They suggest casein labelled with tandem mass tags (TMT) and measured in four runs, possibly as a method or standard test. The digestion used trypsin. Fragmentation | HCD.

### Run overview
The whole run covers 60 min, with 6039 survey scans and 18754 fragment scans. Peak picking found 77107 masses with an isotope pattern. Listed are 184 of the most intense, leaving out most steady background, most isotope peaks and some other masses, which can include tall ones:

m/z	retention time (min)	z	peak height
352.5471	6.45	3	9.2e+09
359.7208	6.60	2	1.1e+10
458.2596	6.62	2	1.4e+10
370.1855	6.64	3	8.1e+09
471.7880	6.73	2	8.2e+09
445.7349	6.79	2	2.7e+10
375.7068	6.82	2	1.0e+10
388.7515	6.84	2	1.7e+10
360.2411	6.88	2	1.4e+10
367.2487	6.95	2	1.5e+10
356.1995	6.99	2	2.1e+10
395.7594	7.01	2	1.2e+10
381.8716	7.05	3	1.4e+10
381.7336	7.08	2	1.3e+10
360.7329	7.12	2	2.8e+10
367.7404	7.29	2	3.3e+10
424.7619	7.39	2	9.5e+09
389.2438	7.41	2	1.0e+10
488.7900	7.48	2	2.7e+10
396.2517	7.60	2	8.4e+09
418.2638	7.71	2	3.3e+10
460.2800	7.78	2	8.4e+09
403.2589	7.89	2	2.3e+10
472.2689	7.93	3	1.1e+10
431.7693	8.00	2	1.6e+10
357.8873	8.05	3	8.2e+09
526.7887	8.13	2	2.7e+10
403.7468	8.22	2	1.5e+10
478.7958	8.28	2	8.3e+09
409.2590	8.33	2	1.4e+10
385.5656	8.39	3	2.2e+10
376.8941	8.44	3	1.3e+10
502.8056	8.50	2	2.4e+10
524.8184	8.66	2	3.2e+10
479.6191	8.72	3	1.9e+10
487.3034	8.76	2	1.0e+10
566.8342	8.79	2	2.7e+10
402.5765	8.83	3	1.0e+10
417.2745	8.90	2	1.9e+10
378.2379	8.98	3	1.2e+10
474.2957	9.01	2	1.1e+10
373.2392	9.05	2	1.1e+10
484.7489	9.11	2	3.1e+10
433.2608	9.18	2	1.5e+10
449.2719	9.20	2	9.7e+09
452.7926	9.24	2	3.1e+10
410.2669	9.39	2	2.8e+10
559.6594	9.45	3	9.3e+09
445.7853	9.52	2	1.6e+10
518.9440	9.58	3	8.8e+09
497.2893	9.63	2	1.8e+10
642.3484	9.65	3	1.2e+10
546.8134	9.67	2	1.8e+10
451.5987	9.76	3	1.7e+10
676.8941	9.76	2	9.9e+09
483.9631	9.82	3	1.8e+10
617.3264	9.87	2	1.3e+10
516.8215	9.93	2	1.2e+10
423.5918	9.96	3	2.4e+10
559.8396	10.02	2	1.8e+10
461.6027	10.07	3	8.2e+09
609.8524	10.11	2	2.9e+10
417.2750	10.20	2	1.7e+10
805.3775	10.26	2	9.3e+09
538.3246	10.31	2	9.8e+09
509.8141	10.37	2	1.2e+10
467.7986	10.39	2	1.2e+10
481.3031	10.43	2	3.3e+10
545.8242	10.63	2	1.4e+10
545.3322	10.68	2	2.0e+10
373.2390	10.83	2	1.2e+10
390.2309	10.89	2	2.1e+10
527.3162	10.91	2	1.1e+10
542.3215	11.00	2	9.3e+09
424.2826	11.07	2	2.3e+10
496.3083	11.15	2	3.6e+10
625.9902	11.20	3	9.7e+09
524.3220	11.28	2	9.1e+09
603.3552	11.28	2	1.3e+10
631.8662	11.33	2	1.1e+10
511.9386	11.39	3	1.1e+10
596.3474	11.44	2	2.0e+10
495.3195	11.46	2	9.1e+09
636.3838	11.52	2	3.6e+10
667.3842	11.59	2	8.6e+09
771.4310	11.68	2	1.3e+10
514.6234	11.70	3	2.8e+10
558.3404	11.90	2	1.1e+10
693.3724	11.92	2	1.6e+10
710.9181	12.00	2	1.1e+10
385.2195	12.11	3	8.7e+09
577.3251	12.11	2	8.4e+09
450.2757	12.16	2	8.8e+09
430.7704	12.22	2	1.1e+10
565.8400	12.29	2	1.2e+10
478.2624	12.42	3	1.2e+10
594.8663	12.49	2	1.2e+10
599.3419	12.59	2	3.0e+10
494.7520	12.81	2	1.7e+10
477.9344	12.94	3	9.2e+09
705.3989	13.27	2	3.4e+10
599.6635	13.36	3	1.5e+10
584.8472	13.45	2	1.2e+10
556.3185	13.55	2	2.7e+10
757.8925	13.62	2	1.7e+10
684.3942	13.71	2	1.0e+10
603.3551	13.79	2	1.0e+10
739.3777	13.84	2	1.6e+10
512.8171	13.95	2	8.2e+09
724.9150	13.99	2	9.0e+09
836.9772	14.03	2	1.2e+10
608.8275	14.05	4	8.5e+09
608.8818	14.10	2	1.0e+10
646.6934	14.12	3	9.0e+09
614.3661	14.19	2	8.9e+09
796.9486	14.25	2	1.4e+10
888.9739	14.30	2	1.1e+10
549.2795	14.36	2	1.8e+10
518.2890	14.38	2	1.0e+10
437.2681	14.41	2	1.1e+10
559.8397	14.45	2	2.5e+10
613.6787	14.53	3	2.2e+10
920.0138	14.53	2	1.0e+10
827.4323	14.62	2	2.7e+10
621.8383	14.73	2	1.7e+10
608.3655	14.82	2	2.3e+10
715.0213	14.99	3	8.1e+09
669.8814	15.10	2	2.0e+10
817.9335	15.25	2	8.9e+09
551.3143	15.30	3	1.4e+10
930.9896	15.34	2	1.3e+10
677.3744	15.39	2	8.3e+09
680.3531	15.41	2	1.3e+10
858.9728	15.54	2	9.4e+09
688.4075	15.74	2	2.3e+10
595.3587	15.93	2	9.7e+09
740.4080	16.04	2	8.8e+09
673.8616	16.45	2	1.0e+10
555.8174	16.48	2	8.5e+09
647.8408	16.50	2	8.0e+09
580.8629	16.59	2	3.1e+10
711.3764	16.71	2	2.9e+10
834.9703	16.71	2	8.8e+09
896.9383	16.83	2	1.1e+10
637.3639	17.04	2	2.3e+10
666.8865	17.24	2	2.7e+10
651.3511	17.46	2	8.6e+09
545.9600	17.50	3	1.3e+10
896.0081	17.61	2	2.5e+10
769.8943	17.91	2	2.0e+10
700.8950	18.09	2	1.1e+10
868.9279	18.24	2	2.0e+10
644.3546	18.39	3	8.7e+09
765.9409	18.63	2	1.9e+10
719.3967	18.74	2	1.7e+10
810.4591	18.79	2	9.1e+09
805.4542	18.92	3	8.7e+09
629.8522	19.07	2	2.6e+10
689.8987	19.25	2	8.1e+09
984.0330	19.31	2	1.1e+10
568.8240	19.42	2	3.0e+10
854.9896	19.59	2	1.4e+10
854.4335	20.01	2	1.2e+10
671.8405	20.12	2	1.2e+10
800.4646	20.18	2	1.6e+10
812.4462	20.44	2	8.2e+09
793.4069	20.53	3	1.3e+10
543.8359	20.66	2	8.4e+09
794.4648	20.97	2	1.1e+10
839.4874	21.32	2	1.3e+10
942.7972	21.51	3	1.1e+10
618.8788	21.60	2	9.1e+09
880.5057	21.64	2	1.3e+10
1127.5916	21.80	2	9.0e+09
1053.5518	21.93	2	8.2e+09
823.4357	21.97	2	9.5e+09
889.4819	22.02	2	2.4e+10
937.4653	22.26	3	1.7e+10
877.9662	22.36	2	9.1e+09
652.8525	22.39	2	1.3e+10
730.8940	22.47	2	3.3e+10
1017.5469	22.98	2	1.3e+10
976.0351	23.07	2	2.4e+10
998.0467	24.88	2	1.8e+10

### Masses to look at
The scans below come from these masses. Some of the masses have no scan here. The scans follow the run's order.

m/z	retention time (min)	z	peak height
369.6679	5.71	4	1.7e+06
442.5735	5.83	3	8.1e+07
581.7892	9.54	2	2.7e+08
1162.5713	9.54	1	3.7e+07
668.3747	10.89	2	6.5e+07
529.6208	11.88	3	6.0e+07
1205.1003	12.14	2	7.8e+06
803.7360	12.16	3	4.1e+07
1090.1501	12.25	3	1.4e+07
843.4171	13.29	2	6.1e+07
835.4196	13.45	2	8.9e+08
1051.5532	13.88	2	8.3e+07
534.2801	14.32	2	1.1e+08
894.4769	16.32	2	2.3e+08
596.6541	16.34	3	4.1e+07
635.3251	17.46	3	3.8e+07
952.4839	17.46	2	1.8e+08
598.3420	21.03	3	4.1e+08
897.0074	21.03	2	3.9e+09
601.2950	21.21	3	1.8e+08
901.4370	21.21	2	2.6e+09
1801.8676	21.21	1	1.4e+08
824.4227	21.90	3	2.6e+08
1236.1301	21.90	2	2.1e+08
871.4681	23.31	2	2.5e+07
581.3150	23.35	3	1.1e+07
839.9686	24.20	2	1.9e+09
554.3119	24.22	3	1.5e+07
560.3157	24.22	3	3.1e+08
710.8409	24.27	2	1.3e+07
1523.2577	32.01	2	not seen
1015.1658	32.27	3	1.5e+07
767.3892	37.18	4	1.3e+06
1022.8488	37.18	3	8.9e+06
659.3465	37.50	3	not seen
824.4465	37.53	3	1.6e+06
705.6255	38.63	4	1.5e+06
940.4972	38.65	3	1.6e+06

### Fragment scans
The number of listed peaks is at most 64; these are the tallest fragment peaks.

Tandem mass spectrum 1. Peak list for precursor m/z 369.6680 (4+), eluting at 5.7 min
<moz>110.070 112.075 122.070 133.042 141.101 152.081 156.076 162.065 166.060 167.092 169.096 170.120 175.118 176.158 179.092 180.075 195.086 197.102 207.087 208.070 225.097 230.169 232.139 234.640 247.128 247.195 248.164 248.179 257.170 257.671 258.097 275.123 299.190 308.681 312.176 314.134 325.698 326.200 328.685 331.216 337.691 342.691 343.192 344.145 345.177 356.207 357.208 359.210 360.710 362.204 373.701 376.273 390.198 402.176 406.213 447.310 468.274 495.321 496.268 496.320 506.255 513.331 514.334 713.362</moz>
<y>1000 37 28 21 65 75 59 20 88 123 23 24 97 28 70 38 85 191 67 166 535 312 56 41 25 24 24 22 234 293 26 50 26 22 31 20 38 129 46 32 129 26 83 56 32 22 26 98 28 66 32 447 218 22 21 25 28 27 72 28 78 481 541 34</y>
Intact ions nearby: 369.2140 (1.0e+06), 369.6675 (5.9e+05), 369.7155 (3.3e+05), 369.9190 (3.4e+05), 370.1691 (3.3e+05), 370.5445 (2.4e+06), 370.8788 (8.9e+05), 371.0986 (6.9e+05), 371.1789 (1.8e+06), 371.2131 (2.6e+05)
ID: (tmt)-C(cam)PADC(cam)HHHGR
Confidence: 98%
Matched peaks:
y1	175.118
y2	232.139
y4	506.255
y6 2+	402.176
b1	390.198
a1	362.204
immonium H	110.070
immonium C(cam)	133.042
tag ion	230.169

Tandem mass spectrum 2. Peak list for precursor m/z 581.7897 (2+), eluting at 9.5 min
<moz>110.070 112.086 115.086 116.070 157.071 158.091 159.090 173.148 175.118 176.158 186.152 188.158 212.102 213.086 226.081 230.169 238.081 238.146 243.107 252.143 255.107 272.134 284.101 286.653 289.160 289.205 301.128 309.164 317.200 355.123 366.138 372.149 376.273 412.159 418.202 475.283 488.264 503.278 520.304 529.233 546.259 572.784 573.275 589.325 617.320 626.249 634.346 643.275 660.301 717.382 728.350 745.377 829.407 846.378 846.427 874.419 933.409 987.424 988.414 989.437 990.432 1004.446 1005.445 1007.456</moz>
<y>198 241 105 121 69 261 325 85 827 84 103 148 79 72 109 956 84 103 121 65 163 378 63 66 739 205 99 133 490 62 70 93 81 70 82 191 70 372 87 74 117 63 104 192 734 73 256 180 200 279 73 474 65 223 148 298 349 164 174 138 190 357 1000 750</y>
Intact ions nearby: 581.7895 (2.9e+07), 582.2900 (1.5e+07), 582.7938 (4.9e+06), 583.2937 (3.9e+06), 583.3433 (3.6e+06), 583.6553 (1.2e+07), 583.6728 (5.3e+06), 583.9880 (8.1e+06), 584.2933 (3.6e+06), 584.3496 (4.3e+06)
ID: (tmt)-SWNQENR
Confidence: 99%
Matched peaks:
y1	175.118
y2	289.160
y3	418.202
y4	546.259
y5	660.301
y6	846.378
b1	317.200
b2	503.278
b3	617.320
b4	745.377
b5	874.419
y1-NH3	158.091
y2-NH3	272.134
y4-NH3	529.233
y5-NH3	643.275
b4-NH3	728.350
a1	289.205
a2	475.283
a3	589.325
a4	717.382
a5	846.427
precursor-H2O 2+	572.784
precursor-NH3 2+	573.275
internal NQ	243.107
internal WN	301.128
internal NQE	372.149
immonium R-NH3	112.086
immonium W	159.090
tag ion	230.169

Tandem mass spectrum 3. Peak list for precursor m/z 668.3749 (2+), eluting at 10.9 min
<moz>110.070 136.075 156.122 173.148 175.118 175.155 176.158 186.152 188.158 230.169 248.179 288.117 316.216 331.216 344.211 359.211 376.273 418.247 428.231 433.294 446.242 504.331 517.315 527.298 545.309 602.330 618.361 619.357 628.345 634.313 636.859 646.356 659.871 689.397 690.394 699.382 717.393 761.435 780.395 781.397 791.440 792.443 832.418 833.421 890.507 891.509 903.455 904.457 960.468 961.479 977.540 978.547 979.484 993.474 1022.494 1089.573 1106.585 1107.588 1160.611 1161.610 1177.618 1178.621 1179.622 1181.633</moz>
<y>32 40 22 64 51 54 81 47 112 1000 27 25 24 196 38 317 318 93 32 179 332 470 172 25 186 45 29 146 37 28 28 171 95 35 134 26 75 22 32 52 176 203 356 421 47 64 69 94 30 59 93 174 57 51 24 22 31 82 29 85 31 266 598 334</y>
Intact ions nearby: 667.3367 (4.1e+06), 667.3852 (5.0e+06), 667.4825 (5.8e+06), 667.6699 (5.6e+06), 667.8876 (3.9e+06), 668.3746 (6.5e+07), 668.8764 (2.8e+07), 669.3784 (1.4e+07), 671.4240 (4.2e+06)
ID: (tmt)-ESVTADAGK(tmt)
Confidence: 99%
Matched peaks:
y1	376.273
y2	433.294
y3	504.331
y4	619.357
y5	690.394
y6	791.440
y7	890.507
y8	977.540
b1	359.211
b2	446.242
b3	545.309
b4	646.356
b5	717.393
b6	832.418
b7	903.455
b8	960.468
y4-NH3	602.330
b2-H2O	428.231
b3-H2O	527.298
b4-H2O	628.345
b5-H2O	699.382
a1	331.216
a2	418.247
a3	517.315
a4	618.361
a5	689.397
internal TAD	288.117
tag ion	230.169

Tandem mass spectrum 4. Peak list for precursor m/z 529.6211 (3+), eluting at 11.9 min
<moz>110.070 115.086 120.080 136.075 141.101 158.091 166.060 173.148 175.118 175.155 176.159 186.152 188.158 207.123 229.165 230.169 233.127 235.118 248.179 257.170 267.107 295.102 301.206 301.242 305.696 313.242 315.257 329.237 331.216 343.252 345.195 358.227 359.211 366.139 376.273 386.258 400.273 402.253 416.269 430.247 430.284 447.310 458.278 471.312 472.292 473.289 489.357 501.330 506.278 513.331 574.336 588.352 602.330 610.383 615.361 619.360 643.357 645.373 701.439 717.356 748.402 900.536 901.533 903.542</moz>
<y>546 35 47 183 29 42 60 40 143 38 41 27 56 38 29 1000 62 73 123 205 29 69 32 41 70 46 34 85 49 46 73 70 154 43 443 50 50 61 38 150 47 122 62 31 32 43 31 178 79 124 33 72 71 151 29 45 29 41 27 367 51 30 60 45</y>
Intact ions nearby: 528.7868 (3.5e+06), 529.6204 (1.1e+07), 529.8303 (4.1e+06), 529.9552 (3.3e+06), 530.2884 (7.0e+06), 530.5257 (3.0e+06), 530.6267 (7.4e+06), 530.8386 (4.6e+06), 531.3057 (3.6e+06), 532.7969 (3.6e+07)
ID: (tmt)-VSGEDPYPHK(tmt)
Confidence: 99%
Matched peaks:
y1	376.273
y2	513.331
y2 2+	257.170
y3	610.383
y3 2+	305.696
b1	329.237
b2	416.269
b3	473.289
b4	602.330
b5	717.356
a1	301.242
a4	574.336
immonium H	110.070
immonium Y	136.075
tag ion	230.169

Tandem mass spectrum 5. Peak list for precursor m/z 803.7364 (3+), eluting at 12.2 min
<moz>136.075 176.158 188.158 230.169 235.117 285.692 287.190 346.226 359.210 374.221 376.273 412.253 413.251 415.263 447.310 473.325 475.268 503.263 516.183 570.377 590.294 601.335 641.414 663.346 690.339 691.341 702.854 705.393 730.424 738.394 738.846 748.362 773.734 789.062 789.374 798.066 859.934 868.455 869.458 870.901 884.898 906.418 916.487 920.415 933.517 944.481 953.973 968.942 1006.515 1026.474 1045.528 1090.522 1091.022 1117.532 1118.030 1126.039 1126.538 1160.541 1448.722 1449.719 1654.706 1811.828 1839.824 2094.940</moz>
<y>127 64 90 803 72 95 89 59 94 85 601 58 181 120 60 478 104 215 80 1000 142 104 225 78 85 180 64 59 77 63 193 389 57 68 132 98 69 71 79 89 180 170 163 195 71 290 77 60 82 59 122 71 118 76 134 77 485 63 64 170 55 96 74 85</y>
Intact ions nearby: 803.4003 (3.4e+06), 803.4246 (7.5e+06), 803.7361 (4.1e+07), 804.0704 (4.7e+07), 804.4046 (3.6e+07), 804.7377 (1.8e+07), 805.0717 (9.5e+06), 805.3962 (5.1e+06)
ID: (tmt)-GSESTGPVTC(cam)RDEYAPPK(tmt)
Confidence: 99%
Matched peaks:
y1	376.273
y2	473.325
y3	570.377
y3 2+	285.692
y4	641.414
y6	933.517
y13 2+	859.934
y15 2+	953.973
b1	287.190
b2	374.221
b3	503.263
b4	590.294
b5	691.341
b6	748.362
b8	944.481
b9	1045.528
b12 2+	738.846
b14 2+	884.898
b15	1839.824
b15 2+	920.415
b16 2+	968.942
y6-NH3	916.487
a2	346.226
a3	475.268
a5	663.346
a15	1811.828
precursor-NH3 3+	798.066
immonium Y	136.075
tag ion	230.169

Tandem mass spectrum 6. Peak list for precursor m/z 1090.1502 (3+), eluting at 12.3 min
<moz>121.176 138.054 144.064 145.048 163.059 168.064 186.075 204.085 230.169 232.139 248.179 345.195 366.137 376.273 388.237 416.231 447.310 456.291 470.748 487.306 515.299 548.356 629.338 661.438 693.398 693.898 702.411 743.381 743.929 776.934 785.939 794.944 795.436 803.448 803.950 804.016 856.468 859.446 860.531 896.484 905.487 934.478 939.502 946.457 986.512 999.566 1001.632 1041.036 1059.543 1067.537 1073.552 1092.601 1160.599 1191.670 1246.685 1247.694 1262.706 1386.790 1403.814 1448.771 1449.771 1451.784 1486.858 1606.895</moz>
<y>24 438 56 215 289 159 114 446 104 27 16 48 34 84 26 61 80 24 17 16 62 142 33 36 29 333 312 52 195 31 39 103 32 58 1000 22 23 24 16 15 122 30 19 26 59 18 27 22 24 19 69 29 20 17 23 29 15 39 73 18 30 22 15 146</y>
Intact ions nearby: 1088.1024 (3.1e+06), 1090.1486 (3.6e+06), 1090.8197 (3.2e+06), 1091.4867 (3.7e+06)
ID: (tmt)-DAVNNITAK(tmt) plus an N-glycan near 1865 Da; its composition is open
Confidence: 90%
Matched peaks:
y1	376.273
y2	447.310
y3	548.356
y4	661.438
b1	345.195
b2	416.231
b3	515.299
b4	629.338
b5	743.381
b6	856.468
b7-H2O	939.502
a2	388.237
a3	487.306
oxonium HexNAc fragment	138.054
oxonium HexNAc fragment	144.064
oxonium HexNAc-2H2O	168.064
oxonium HexNAc-H2O	186.075
oxonium HexNAc	204.085
oxonium HexHexNAc	366.137
Y0 2+	702.411
Y1 2+	803.950
Y2 2+	905.487
Y3 2+	986.512
Y4 2+	1067.537
Y0	1403.814
Y1	1606.895
tag ion	230.169

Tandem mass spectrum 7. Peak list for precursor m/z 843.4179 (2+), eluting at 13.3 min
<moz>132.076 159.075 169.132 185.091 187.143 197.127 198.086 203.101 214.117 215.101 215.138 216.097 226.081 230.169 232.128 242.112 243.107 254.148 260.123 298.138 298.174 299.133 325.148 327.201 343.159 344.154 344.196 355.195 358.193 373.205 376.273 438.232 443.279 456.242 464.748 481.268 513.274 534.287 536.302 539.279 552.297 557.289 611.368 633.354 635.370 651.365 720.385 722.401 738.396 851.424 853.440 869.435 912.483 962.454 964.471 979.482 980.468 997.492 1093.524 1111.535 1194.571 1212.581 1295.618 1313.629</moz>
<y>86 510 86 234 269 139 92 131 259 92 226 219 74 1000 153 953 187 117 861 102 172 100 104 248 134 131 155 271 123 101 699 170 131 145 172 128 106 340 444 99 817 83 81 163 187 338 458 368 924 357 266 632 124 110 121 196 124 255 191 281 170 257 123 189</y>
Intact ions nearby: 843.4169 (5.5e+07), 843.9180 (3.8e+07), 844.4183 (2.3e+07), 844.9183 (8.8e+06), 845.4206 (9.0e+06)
ID: TGTLTTNQM(ox)SVC(cam)K(tmt)
Confidence: 99%
Matched peaks:
y1	376.273
y2	536.302
y3	635.370
y4	722.401
y5	869.435
y6	997.492
y7	1111.535
y8	1212.581
y9	1313.629
b2	159.075
b3	260.123
b4	373.205
y5-H2O	851.424
y6-H2O	979.482
y6-NH3	980.468
y7-H2O	1093.524
y8-H2O	1194.571
y9-H2O	1295.618
b3-H2O	242.112
b4-H2O	355.195
b5-H2O	456.242
b6-H2O	557.289
a3	232.128
internal TT-H2O	185.091
internal TL-CO	187.143
internal TL-H2O	197.127
internal TN-H2O	198.086
internal TT	203.101
internal TL	215.138
internal TN	216.097
internal NQ	243.107
internal TNQ	344.154
tag ion	230.169

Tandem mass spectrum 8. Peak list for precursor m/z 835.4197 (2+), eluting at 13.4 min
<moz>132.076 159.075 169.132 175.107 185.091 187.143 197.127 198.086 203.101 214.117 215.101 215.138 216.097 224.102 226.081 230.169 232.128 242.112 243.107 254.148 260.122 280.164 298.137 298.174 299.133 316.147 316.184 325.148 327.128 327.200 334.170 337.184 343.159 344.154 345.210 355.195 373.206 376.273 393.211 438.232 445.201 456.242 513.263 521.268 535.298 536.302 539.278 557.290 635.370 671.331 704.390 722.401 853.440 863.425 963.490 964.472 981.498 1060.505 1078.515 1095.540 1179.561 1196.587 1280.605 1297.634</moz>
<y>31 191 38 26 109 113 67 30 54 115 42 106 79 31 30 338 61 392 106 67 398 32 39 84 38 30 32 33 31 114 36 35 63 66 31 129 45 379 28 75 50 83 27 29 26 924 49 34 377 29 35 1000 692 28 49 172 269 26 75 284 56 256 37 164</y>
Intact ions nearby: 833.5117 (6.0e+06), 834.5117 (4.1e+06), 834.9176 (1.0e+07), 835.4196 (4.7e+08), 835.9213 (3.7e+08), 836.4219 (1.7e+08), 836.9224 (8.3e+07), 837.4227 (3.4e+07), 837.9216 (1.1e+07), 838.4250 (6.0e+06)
Against scan 7, the neutral mass is about 16.00 Da lighter. Recurring here: scan 7's b2, b3, b4, y1, y2, y3 and y4. Moved by the same mass: that scan's y5 to 853.440, y6 to 981.498, y7 to 1095.540, y8 to 1196.587, y9 to 1297.634.
ID: TGTLTTNQMSVC(cam)K(tmt)
Confidence: 99%
Matched peaks:
y1	376.273
y2	536.302
y3	635.370
y4	722.401
y5	853.440
y6	981.498
y7	1095.540
y8	1196.587
y9	1297.634
b2	159.075
b3	260.122
b4	373.206
y4-H2O	704.390
y6-H2O	963.490
y6-NH3	964.472
y7-NH3	1078.515
y8-NH3	1179.561
y9-NH3	1280.605
b3-H2O	242.112
b4-H2O	355.195
b5-H2O	456.242
b6-H2O	557.290
b7-H2O	671.331
a3	232.128
a4	345.210
internal TT-CO	175.107
internal TT-H2O	185.091
internal TL-CO	187.143
internal TL-H2O	197.127
internal TN-H2O	198.086
internal TT	203.101
internal TL	215.138
internal TN	216.097
internal NQ	243.107
internal TLT-H2O	298.174
internal TLT	316.184
internal TNQ	344.154
internal TTNQ	445.201
tag ion	230.169

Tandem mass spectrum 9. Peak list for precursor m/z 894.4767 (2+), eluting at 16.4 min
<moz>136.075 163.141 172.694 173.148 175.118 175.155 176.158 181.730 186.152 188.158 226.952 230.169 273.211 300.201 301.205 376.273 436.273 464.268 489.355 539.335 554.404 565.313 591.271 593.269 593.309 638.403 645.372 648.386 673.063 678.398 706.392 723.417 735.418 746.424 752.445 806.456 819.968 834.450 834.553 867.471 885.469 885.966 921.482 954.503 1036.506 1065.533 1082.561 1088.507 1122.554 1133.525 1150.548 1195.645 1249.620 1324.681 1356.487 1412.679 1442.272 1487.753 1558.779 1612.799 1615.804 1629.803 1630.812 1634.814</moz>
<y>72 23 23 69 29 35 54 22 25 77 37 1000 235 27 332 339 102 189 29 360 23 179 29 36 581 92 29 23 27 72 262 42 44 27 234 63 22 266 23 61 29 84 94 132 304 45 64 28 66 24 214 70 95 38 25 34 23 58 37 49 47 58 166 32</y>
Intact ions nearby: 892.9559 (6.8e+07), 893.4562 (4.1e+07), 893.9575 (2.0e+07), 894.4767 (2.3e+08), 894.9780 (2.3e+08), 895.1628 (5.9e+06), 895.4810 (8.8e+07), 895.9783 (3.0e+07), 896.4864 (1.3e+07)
ID: (tmt)-AYELQSDNVYK(tmt)
Confidence: 99%
Matched peaks:
y1	376.273
y2	539.335
y3	638.403
y4	752.445
y5	867.471
y6	954.503
y7	1082.561
y8	1195.645
y9	1324.681
y10	1487.753
b1	301.205
b2	464.268
b3	593.309
b4	706.392
b5	834.450
b6	921.482
b7	1036.506
b8	1150.548
b9	1249.620
b10	1412.679
y4-NH3	735.418
y7-NH3	1065.533
b8-NH3	1133.525
a1	273.211
a2	436.273
a3	565.313
a4	678.398
a5	806.456
a8	1122.554
precursor-H2O 2+	885.469
precursor-NH3 2+	885.966
immonium Y	136.075
tag ion	230.169

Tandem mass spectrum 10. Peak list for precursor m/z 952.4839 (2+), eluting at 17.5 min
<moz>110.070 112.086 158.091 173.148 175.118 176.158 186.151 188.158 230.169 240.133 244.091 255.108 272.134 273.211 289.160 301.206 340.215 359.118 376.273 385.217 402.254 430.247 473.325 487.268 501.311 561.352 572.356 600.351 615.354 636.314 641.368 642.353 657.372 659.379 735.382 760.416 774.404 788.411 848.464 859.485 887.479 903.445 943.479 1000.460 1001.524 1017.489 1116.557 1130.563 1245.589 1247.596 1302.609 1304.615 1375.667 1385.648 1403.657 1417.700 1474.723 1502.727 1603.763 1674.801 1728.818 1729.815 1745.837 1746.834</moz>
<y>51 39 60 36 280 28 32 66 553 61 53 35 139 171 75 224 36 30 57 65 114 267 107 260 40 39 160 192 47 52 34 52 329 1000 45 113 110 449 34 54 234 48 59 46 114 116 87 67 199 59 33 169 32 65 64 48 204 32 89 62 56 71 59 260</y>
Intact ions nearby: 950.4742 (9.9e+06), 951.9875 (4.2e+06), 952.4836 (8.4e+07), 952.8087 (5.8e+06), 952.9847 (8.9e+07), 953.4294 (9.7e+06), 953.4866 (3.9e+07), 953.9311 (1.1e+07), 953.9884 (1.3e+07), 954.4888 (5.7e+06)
ID: (tmt)-AEGLGMVNEDGTVINR
Confidence: 99%
Matched peaks:
y1	175.118
y2	289.160
y4	501.311
y6	659.379
y7	774.404
y8	903.445
y9	1017.489
y10	1116.557
y11	1247.596
y12	1304.615
y13	1417.700
y14	1474.723
y15	1603.763
b1	301.206
b2	430.247
b3	487.268
b4	600.351
b5	657.372
b6	788.411
b7	887.479
b8	1001.524
b9	1130.563
b10	1245.589
b11	1302.609
b12	1403.657
b13	1502.727
y1-NH3	158.091
y2-NH3	272.134
y3-NH3	385.217
y6-H2O	641.368
y6-NH3	642.353
y9-NH3	1000.460
b12-H2O	1385.648
a1	273.211
a2	402.254
a4	572.356
a6	760.416
a7	859.485
a12	1375.667
precursor-H2O 2+	943.479
internal NE	244.091
internal NED	359.118
immonium R-NH3	112.086
tag ion	230.169

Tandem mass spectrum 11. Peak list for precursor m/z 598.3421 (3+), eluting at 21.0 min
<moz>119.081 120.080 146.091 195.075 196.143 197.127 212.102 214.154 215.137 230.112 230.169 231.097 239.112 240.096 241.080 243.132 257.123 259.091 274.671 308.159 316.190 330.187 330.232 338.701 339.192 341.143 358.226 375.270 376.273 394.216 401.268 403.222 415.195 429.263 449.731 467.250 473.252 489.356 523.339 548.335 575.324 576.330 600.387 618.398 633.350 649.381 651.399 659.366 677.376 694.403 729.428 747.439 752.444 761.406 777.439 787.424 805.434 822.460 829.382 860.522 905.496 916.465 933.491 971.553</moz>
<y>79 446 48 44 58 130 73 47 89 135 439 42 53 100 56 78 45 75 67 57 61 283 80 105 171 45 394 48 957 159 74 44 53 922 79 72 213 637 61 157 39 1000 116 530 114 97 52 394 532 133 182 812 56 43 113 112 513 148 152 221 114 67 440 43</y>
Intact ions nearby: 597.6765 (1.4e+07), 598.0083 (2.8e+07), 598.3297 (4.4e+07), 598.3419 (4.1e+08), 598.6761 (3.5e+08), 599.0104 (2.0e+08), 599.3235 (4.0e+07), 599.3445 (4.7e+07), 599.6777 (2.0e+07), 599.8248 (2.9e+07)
ID: (tmt)-QAFTQQIEELK(tmt)
Confidence: 99%
Matched peaks:
y1	376.273
y2	489.356
y3	618.398
y4	747.439
y5	860.522
b1	358.226
b2	429.263
b3	576.330
b4	677.376
b5	805.434
b6	933.491
y3-H2O	600.387
y4-H2O	729.428
y6-NH3	971.553
b4-H2O	659.366
b5-H2O	787.424
b6-NH3	916.465
a1	330.232
a2	401.268
a3	548.335
a4	649.381
a5	777.439
a6	905.496
internal TQ-H2O	212.102
internal IE-CO	215.137
internal TQ	230.112
internal EE-CO	231.097
internal EE-H2O	241.080
internal IE	243.132
internal QQ	257.123
internal EE	259.091
immonium F	120.080
tag ion	230.169

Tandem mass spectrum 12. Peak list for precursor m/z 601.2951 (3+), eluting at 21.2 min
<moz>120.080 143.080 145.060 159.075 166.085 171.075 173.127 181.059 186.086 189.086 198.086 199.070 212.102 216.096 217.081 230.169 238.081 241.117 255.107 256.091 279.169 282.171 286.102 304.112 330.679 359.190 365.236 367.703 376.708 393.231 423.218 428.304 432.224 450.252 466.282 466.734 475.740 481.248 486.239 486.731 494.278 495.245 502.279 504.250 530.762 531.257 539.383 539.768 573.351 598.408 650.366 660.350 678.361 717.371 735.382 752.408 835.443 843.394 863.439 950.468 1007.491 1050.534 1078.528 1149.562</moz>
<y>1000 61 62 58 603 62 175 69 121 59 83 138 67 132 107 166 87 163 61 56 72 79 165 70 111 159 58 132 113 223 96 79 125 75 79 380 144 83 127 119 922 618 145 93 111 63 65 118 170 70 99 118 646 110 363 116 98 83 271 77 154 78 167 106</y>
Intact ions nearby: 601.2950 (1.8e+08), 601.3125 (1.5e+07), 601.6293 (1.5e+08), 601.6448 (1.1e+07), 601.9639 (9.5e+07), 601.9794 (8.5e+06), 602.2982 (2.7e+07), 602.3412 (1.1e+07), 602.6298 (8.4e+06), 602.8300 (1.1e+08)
ID: (tmt)-YTPSGQSGAAASESLF
Confidence: 99%
Matched peaks:
y1	166.085
y2	279.169
y4	495.245
b1	393.231
b2	494.278
b4	678.361
b5	735.382
b6	863.439
b7	950.468
b8	1007.491
b9	1078.528
b10	1149.562
b4-H2O	660.350
b5-H2O	717.371
a1	365.236
a2	466.282
a4	650.366
a6	835.443
a9	1050.534
internal AA	143.080
internal SG	145.060
internal AS	159.075
internal GQ	186.086
internal SE-CO	189.086
internal QS-H2O	198.086
internal SE-H2O	199.070
internal QS	216.096
internal SE	217.081
internal SES-H2O	286.102
internal SES	304.112
immonium F	120.080
tag ion	230.169

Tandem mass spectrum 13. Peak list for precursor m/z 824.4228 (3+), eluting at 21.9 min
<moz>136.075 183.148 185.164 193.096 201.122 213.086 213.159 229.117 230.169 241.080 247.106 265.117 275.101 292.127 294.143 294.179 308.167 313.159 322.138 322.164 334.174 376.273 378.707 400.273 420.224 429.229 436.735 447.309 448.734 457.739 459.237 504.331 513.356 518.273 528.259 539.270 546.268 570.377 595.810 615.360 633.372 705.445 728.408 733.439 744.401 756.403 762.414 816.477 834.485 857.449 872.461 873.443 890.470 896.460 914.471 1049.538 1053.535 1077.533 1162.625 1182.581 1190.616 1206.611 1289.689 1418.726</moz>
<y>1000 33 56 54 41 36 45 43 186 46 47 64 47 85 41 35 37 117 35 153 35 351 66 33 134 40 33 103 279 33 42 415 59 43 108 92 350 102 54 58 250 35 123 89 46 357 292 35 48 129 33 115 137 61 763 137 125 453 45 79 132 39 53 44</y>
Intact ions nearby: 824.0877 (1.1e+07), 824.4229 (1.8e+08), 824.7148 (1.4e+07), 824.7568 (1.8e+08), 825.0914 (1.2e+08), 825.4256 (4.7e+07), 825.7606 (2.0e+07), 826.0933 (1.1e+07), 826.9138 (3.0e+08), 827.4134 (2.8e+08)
ID: (tmt)-DGGSPITGYLVEYQEEGAK(tmt)
Confidence: 99%
Matched peaks:
y1	376.273
y2	447.309
y3	504.331
y4	633.372
y5	762.414
y6	890.470
y7	1053.535
y8	1182.581
b3	459.237
b4	546.268
b6	756.403
b7	857.449
b8	914.471
b9	1077.533
b10	1190.616
b11	1289.689
b12	1418.726
y4-H2O	615.360
y5-H2O	744.401
y6-H2O	872.461
y6-NH3	873.443
y6-H2O 2+	436.735
b4-H2O	528.259
b8-H2O	896.460
a4	518.273
a6	728.408
a9	1049.538
a10	1162.625
internal LV-CO	185.164
internal VE-CO	201.122
internal LV	213.159
internal VE	229.117
internal YQ	292.127
internal TGY	322.138
internal GYL	334.174
immonium Y	136.075
tag ion	230.169

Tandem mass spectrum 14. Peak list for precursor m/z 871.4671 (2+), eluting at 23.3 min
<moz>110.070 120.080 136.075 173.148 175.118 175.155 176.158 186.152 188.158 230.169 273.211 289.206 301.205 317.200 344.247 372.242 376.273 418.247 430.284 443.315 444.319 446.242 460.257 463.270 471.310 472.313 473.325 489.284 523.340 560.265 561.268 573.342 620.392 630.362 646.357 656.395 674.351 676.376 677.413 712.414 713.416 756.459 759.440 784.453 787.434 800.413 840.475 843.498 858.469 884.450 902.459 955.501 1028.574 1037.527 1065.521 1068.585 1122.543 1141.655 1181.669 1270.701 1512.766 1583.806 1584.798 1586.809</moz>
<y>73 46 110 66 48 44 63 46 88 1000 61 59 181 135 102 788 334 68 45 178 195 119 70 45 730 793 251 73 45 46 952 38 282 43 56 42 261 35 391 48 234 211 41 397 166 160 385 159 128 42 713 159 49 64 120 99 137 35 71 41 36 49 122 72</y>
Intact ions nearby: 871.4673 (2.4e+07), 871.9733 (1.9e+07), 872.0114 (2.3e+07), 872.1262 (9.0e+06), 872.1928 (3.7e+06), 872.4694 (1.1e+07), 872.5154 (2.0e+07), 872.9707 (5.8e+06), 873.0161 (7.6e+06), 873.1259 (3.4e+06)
ID: (tmt)-SEDILDYGPFK(tmt)
Confidence: 99%
Matched peaks:
y1	376.273
y2	523.340
y3	620.392
y4	677.413
y5	840.475
y6	955.501
y7	1068.585
y8	1181.669
b1	317.200
b2	446.242
b3	561.268
b4	674.351
b5	787.434
b6	902.459
b7	1065.521
b8	1122.543
b6-H2O	884.450
a1	289.206
a2	418.247
a4	646.357
a5	759.440
a7	1037.527
immonium F	120.080
immonium Y	136.075
tag ion	230.169
Likely interfering peptide: (tmt)-TELGLDLGLEPK(tmt)/2 at m/z 872.01, with b2 460.257, y2 473.325, b3 573.342, b4 630.362, b6 858.469, b8 1028.574, b9 1141.655, b10 1270.701

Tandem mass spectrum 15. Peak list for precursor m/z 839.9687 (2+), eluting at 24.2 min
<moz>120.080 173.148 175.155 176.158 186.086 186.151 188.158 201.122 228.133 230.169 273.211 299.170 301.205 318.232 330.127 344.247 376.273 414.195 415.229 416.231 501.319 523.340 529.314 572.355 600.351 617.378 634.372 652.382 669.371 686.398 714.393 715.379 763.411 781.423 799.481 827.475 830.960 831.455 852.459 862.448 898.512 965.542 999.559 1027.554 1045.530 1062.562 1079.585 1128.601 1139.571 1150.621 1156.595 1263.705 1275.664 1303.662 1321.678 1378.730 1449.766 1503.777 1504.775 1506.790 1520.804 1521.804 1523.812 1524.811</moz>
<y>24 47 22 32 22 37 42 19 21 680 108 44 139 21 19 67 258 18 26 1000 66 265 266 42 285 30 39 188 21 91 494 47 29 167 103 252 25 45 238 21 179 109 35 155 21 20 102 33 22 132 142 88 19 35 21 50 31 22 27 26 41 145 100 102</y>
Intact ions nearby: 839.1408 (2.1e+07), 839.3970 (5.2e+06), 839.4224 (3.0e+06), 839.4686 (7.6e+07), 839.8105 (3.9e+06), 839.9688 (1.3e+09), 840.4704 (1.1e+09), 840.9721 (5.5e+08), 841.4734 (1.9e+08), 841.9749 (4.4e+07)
ID: (tmt)-ADIANLAEEFK(tmt)
Confidence: 99%
Matched peaks:
y1	376.273
y2	523.340
y3	652.382
y4	781.423
y5	852.459
y6	965.542
y7	1079.585
y8	1150.621
y9	1263.705
y10	1378.730
b1	301.205
b2	416.231
b3	529.314
b4	600.351
b5	714.393
b6	827.475
b7	898.512
b8	1027.554
b9	1156.595
b10	1303.662
y3-H2O	634.372
y4-H2O	763.411
y7-NH3	1062.562
b9-NH3	1139.571
a1	273.211
a3	501.319
a4	572.355
a5	686.398
a6	799.481
a8	999.559
a9	1128.601
a10	1275.664
precursor-H2O 2+	830.960
precursor-NH3 2+	831.455
internal AN	186.086
internal NL	228.133
internal IAN	299.170
internal AEE	330.127
internal DIAN	414.195
immonium F	120.080
tag ion	230.169

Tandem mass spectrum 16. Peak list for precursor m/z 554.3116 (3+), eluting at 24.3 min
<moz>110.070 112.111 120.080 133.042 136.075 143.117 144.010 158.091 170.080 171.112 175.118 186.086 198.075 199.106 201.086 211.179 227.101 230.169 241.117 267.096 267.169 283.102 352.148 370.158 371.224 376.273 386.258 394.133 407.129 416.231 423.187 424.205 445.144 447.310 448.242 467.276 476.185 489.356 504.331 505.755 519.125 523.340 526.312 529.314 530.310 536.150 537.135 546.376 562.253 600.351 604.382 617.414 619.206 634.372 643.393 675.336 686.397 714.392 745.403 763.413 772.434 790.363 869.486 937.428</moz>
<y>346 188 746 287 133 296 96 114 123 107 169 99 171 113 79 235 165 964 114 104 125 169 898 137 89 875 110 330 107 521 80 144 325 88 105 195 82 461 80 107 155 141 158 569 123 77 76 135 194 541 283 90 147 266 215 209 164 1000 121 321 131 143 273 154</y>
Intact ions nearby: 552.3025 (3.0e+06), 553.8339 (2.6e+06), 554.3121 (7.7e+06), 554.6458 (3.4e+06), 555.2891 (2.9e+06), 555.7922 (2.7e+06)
Against scan 15, this peptide measures about 18.01 Da lighter. Recurring here: scan 15's b2, b3, b4, b5, y1 and y2. Shifted by that mass: scan 15's y3 to 634.372, y4 to 763.413.
ID: (tmt)-ADIANLAEE(-h2o)FK(tmt)
Confidence: 70%
Could also be: (tmt)-ADIANLAE(-h2o)EFK(tmt) - 15%
The doubt is over which residue is modified.
Matched peaks, taking the likeliest candidate:
y1	376.273
y2	523.340
y3	634.372
y4	763.413
b2	416.231
b3	529.314
b4	600.351
b5	714.392
y4-H2O	745.403
a5	686.397
immonium F	120.080
tag ion	230.169

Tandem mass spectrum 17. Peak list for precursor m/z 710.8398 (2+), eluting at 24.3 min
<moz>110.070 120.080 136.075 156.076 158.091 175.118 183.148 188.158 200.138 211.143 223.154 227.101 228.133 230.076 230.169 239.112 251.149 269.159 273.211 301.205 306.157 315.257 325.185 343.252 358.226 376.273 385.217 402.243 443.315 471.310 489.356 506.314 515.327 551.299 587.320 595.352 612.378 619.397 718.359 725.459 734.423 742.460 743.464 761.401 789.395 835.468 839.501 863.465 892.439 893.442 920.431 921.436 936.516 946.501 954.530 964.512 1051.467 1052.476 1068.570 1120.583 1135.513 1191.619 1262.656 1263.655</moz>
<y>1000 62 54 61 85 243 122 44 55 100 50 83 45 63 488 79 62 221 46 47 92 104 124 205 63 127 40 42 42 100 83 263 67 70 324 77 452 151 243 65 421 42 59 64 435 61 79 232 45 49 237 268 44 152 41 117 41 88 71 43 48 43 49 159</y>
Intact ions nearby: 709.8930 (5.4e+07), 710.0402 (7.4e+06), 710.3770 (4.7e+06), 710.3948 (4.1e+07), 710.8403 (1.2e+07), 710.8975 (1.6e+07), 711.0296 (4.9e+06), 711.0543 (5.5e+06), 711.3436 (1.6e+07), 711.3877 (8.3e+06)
ID: (tmt)-IEDMAMMTHL
Confidence: 65%
Could also be: (tmt)-LEDMAMMTHL - 35%
I/L variants: identical fragment masses.
Matched peaks, taking the likeliest candidate:
y2	269.159
b1	343.252
b3	587.320
b4	718.359
b5	789.395
b6	920.431
b7	1051.467
y2-H2O	251.149
a1	315.257
a5	761.401
a6	892.439
immonium H	110.070
tag ion	230.169
a6 isotope	893.442
b6 isotope	921.436

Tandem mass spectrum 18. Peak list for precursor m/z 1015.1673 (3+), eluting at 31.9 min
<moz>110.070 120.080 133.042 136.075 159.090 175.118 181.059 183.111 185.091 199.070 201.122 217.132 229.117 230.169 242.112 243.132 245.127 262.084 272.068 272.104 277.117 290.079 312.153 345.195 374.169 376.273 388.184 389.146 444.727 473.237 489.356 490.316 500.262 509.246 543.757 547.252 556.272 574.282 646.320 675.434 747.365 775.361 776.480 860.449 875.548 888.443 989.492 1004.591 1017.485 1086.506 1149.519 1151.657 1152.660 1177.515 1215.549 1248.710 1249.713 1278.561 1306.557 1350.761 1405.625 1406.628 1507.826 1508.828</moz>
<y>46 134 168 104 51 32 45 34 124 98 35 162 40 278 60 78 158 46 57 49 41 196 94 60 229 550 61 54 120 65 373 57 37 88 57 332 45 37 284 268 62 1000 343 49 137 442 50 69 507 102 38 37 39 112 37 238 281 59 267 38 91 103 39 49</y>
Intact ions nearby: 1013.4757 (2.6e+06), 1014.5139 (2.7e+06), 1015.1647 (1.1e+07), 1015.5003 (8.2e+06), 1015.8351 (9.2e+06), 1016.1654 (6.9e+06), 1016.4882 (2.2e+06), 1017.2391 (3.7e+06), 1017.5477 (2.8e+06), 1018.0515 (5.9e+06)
ID: (tmt)-DSDVELEC(cam)EVMGTTPFEVTWLK(tmt)
Confidence: 99%
Matched peaks:
y1	376.273
y2	489.356
y3	675.434
y4	776.480
y5	875.548
y6	1004.591
y7	1151.657
y8	1248.710
y11	1507.826
b1	345.195
b3	547.252
b4	646.320
b5	775.361
b6	888.443
b7	1017.485
b8	1177.515
b9	1306.557
b10	1405.625
a5	747.365
a6	860.449
a7	989.492
a8	1149.519
a9	1278.561
internal VT-H2O	183.111
internal VT	201.122
internal PF-CO	217.132
internal VE	229.117
internal EL	243.132
internal PF	245.127
internal EC(cam)-CO	262.084
internal EC(cam)-H2O	272.068
internal FE	277.117
internal EC(cam)	290.079
internal PFE	374.169
internal C(cam)EV	389.146
internal PFEV	473.237
internal PFEVT	574.282
immonium F	120.080
immonium C(cam)	133.042
immonium W	159.090
tag ion	230.169
y7 isotope	1152.660
y8 isotope	1249.713
b10 isotope	1406.628
y11 isotope	1508.828

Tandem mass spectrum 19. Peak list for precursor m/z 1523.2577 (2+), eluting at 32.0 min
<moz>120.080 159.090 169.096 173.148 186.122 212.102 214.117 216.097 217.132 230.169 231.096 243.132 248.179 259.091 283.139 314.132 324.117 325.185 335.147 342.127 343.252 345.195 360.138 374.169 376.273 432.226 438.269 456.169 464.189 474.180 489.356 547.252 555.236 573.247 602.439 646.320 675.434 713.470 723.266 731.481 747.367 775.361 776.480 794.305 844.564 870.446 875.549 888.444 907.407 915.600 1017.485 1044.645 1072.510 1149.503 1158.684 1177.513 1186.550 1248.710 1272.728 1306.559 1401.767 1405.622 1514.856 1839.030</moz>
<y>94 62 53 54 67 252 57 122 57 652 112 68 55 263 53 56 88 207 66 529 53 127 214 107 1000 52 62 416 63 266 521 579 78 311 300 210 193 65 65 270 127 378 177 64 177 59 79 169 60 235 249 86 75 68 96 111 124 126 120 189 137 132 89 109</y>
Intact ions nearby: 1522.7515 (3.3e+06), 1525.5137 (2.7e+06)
ID: (tmt)-DSDVELEC(cam)EVMGTTPFEVTWLK(tmt) isolated at M+2
Confidence: 90%
Matched peaks:
y1	376.273
y2	489.356
y3	675.434
y4	776.480
y5	875.549
y8	1248.710
b1	345.195
b2	432.226
b3	547.252
b4	646.320
b5	775.361
b6	888.444
b7	1017.485
b8	1177.513
b9	1306.559
b10	1405.622
a5	747.367
internal EL	243.132
internal PFE	374.169
immonium F	120.080
immonium W	159.090
tag ion	230.169

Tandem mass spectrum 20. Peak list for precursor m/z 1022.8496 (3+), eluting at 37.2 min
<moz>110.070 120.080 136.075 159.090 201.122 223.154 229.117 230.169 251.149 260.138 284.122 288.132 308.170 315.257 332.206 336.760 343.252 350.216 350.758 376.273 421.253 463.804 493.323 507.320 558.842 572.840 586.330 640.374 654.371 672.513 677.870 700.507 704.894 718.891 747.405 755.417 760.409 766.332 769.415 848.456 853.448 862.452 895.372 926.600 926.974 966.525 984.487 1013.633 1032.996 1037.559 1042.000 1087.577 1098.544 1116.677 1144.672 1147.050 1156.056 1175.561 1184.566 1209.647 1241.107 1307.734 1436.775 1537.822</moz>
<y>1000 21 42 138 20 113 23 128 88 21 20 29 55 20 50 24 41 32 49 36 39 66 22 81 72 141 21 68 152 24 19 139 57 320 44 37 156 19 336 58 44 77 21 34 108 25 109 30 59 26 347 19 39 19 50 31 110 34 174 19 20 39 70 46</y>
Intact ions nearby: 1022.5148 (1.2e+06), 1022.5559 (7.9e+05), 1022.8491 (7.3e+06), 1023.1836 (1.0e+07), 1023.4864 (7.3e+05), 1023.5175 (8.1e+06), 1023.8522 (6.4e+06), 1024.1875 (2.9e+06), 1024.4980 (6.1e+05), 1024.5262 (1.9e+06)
ID: (tmt)-LK(tmt)PESMYETWEDDLDGIHIVAF
Confidence: 99%
Matched peaks:
y5	586.330
b1	343.252
b2	700.507
b2 2+	350.758
b4	926.600
b4 2+	463.804
b5	1013.633
b5 2+	507.320
b6	1144.672
b6 2+	572.840
b7	1307.734
b7 2+	654.371
b8	1436.775
b8 2+	718.891
b9	1537.822
b9 2+	769.415
b10 2+	862.452
b11 2+	926.974
b12 2+	984.487
b13 2+	1042.000
b14 2+	1098.544
b15 2+	1156.056
b16 2+	1184.566
b17 2+	1241.107
y8-H2O	853.448
y9-H2O	966.525
b9-H2O 2+	760.409
b13-H2O 2+	1032.996
b15-H2O 2+	1147.050
b16-H2O 2+	1175.561
a1	315.257
a2	672.513
a6	1116.677
internal DL-CO	201.122
internal IH-CO	223.154
internal DL	229.117
internal IH	251.149
internal TW-CO	260.138
internal TW	288.132
internal GIH	308.170
internal HIV	350.216
internal GIHI	421.253
immonium H	110.070
immonium F	120.080
immonium Y	136.075
immonium W	159.090
tag ion	230.169

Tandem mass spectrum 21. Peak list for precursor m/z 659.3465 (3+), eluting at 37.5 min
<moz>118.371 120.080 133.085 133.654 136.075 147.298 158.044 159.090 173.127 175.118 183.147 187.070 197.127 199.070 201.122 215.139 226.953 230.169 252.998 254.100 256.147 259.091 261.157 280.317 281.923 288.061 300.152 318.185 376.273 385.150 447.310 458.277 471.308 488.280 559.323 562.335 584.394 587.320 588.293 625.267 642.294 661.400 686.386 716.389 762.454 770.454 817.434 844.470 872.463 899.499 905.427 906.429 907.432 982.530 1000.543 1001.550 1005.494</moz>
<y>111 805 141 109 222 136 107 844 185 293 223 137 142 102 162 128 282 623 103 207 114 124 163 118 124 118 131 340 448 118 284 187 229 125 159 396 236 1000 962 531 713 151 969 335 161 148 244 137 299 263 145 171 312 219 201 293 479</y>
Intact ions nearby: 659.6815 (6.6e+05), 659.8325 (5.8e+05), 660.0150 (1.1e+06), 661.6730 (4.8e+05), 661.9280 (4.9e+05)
ID: (tmt)-EVEVWVGMTVEELAR
Confidence: 98%
Matched peaks:
y1	175.118
y4	488.280
y6	716.389
y7	817.434
y9	1005.494
b2	458.277
b3	587.320
b4	686.386
b5	872.463
a3	559.323
a5	844.470
immonium W	159.090
tag ion	230.169

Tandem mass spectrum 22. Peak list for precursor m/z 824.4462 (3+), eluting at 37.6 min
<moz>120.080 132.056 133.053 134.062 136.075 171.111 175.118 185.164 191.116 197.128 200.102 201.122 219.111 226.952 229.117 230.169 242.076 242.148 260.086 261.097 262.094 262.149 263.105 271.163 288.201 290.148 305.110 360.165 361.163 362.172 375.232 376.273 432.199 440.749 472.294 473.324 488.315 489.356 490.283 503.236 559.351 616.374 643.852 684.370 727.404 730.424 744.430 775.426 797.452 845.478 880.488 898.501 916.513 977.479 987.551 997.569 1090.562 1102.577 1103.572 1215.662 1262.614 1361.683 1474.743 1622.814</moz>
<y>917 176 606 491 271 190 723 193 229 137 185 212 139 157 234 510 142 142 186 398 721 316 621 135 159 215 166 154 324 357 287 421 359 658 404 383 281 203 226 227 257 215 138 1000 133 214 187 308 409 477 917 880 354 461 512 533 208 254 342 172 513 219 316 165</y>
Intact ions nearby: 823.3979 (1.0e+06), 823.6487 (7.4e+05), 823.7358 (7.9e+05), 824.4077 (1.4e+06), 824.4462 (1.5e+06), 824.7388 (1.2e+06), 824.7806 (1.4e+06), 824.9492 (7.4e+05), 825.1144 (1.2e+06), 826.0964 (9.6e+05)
ID: (tmt)-LEPDITVIVGDLSDSEASILR
Confidence: 99%
Matched peaks:
y1	175.118
y2	288.201
y4	488.315
y5	559.351
y7	775.426
y9	977.479
y10	1090.562
y12	1262.614
y13	1361.683
b2	472.294
b4	684.370
b5	797.452
b6	898.501
b7	997.569
b6-H2O	880.488
tag ion	230.169

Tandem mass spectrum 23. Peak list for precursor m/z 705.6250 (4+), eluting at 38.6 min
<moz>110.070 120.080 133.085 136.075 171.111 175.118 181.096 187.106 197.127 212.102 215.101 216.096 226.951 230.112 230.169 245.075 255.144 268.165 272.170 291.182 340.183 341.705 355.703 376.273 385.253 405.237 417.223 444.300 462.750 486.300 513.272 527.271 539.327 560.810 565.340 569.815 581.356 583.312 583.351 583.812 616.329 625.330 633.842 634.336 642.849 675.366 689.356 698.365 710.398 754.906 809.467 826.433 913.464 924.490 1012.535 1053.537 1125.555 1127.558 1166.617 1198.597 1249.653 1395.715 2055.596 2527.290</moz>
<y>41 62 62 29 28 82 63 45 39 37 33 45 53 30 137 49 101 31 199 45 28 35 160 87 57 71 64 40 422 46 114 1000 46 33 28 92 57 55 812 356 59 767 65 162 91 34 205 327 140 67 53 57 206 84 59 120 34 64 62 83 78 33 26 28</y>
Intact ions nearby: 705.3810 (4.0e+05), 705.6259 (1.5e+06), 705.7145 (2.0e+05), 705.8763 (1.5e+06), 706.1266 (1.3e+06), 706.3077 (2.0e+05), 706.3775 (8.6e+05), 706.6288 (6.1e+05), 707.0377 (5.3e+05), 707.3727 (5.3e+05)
ID: (tmt)-ITHEVDELTQIIADVSQDPTLPR
Confidence: 99%
Matched peaks:
y1	175.118
y2	272.170
y3	385.253
y4	486.300
y5	583.351
y7	826.433
y8	913.464
y9	1012.535
y10	1127.558
y11	1198.597
b2	444.300
b3	581.356
b3 2+	291.182
b4	710.398
b4 2+	355.703
b5	809.467
b5 2+	405.237
b6	924.490
b6 2+	462.750
b7	1053.537
b7 2+	527.271
b8	1166.617
b8 2+	583.812
b9 2+	634.336
b10	1395.715
b10 2+	698.365
b11 2+	754.906
y2-NH3	255.144
y5-H2O	565.340
b9-H2O	1249.653
b9-H2O 2+	625.330
b10-H2O 2+	689.356
internal VS	187.106
internal TQ-H2O	212.102
internal VD	215.101
internal SQ	216.096
internal TQ	230.112
internal DE	245.075
immonium H	110.070
tag ion	230.169

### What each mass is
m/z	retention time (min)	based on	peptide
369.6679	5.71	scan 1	(tmt)-C(cam)PADC(cam)HHHGR
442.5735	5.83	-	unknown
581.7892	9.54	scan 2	(tmt)-SWNQENR
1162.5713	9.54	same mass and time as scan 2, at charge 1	(tmt)-SWNQENR
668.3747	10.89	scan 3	(tmt)-ESVTADAGK(tmt)
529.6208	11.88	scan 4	(tmt)-VSGEDPYPHK(tmt)
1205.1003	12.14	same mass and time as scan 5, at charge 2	(tmt)-GSESTGPVTC(cam)RDEYAPPK(tmt)
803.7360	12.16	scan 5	(tmt)-GSESTGPVTC(cam)RDEYAPPK(tmt)
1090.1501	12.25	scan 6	(tmt)-DAVNNITAK(tmt) with an N-glycan of about 1865 Da, composition not settled
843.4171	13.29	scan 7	TGTLTTNQM(ox)SVC(cam)K(tmt)
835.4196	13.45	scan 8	TGTLTTNQMSVC(cam)K(tmt)
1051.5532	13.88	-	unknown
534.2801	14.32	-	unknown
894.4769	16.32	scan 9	(tmt)-AYELQSDNVYK(tmt)
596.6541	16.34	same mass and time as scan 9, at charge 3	(tmt)-AYELQSDNVYK(tmt)
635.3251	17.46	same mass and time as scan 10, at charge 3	(tmt)-AEGLGMVNEDGTVINR
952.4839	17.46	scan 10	(tmt)-AEGLGMVNEDGTVINR
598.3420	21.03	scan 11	(tmt)-QAFTQQIEELK(tmt)
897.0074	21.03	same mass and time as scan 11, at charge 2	(tmt)-QAFTQQIEELK(tmt)
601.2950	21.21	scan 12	(tmt)-YTPSGQSGAAASESLF
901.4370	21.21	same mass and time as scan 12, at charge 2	(tmt)-YTPSGQSGAAASESLF
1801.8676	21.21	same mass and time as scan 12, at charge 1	(tmt)-YTPSGQSGAAASESLF
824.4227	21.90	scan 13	(tmt)-DGGSPITGYLVEYQEEGAK(tmt)
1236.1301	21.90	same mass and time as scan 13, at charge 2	(tmt)-DGGSPITGYLVEYQEEGAK(tmt)
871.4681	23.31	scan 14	(tmt)-SEDILDYGPFK(tmt)
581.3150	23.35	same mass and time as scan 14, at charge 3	(tmt)-SEDILDYGPFK(tmt)
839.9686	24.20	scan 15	(tmt)-ADIANLAEEFK(tmt)
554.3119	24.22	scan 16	(tmt)-ADIANLAEE(-h2o)FK(tmt) (site uncertain)
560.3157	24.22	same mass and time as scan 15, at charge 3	(tmt)-ADIANLAEEFK(tmt)
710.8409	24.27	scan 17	(tmt)-IEDMAMMTHL (I or L uncertain)
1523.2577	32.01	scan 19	(tmt)-DSDVELEC(cam)EVMGTTPFEVTWLK(tmt) isolated at M+2
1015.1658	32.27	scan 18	(tmt)-DSDVELEC(cam)EVMGTTPFEVTWLK(tmt)
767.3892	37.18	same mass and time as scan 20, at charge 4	(tmt)-LK(tmt)PESMYETWEDDLDGIHIVAF
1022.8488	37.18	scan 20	(tmt)-LK(tmt)PESMYETWEDDLDGIHIVAF
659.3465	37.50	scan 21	(tmt)-EVEVWVGMTVEELAR
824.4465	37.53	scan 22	(tmt)-LEPDITVIVGDLSDSEASILR
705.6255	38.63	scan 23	(tmt)-ITHEVDELTQIIADVSQDPTLPR
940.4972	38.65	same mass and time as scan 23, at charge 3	(tmt)-ITHEVDELTQIIADVSQDPTLPR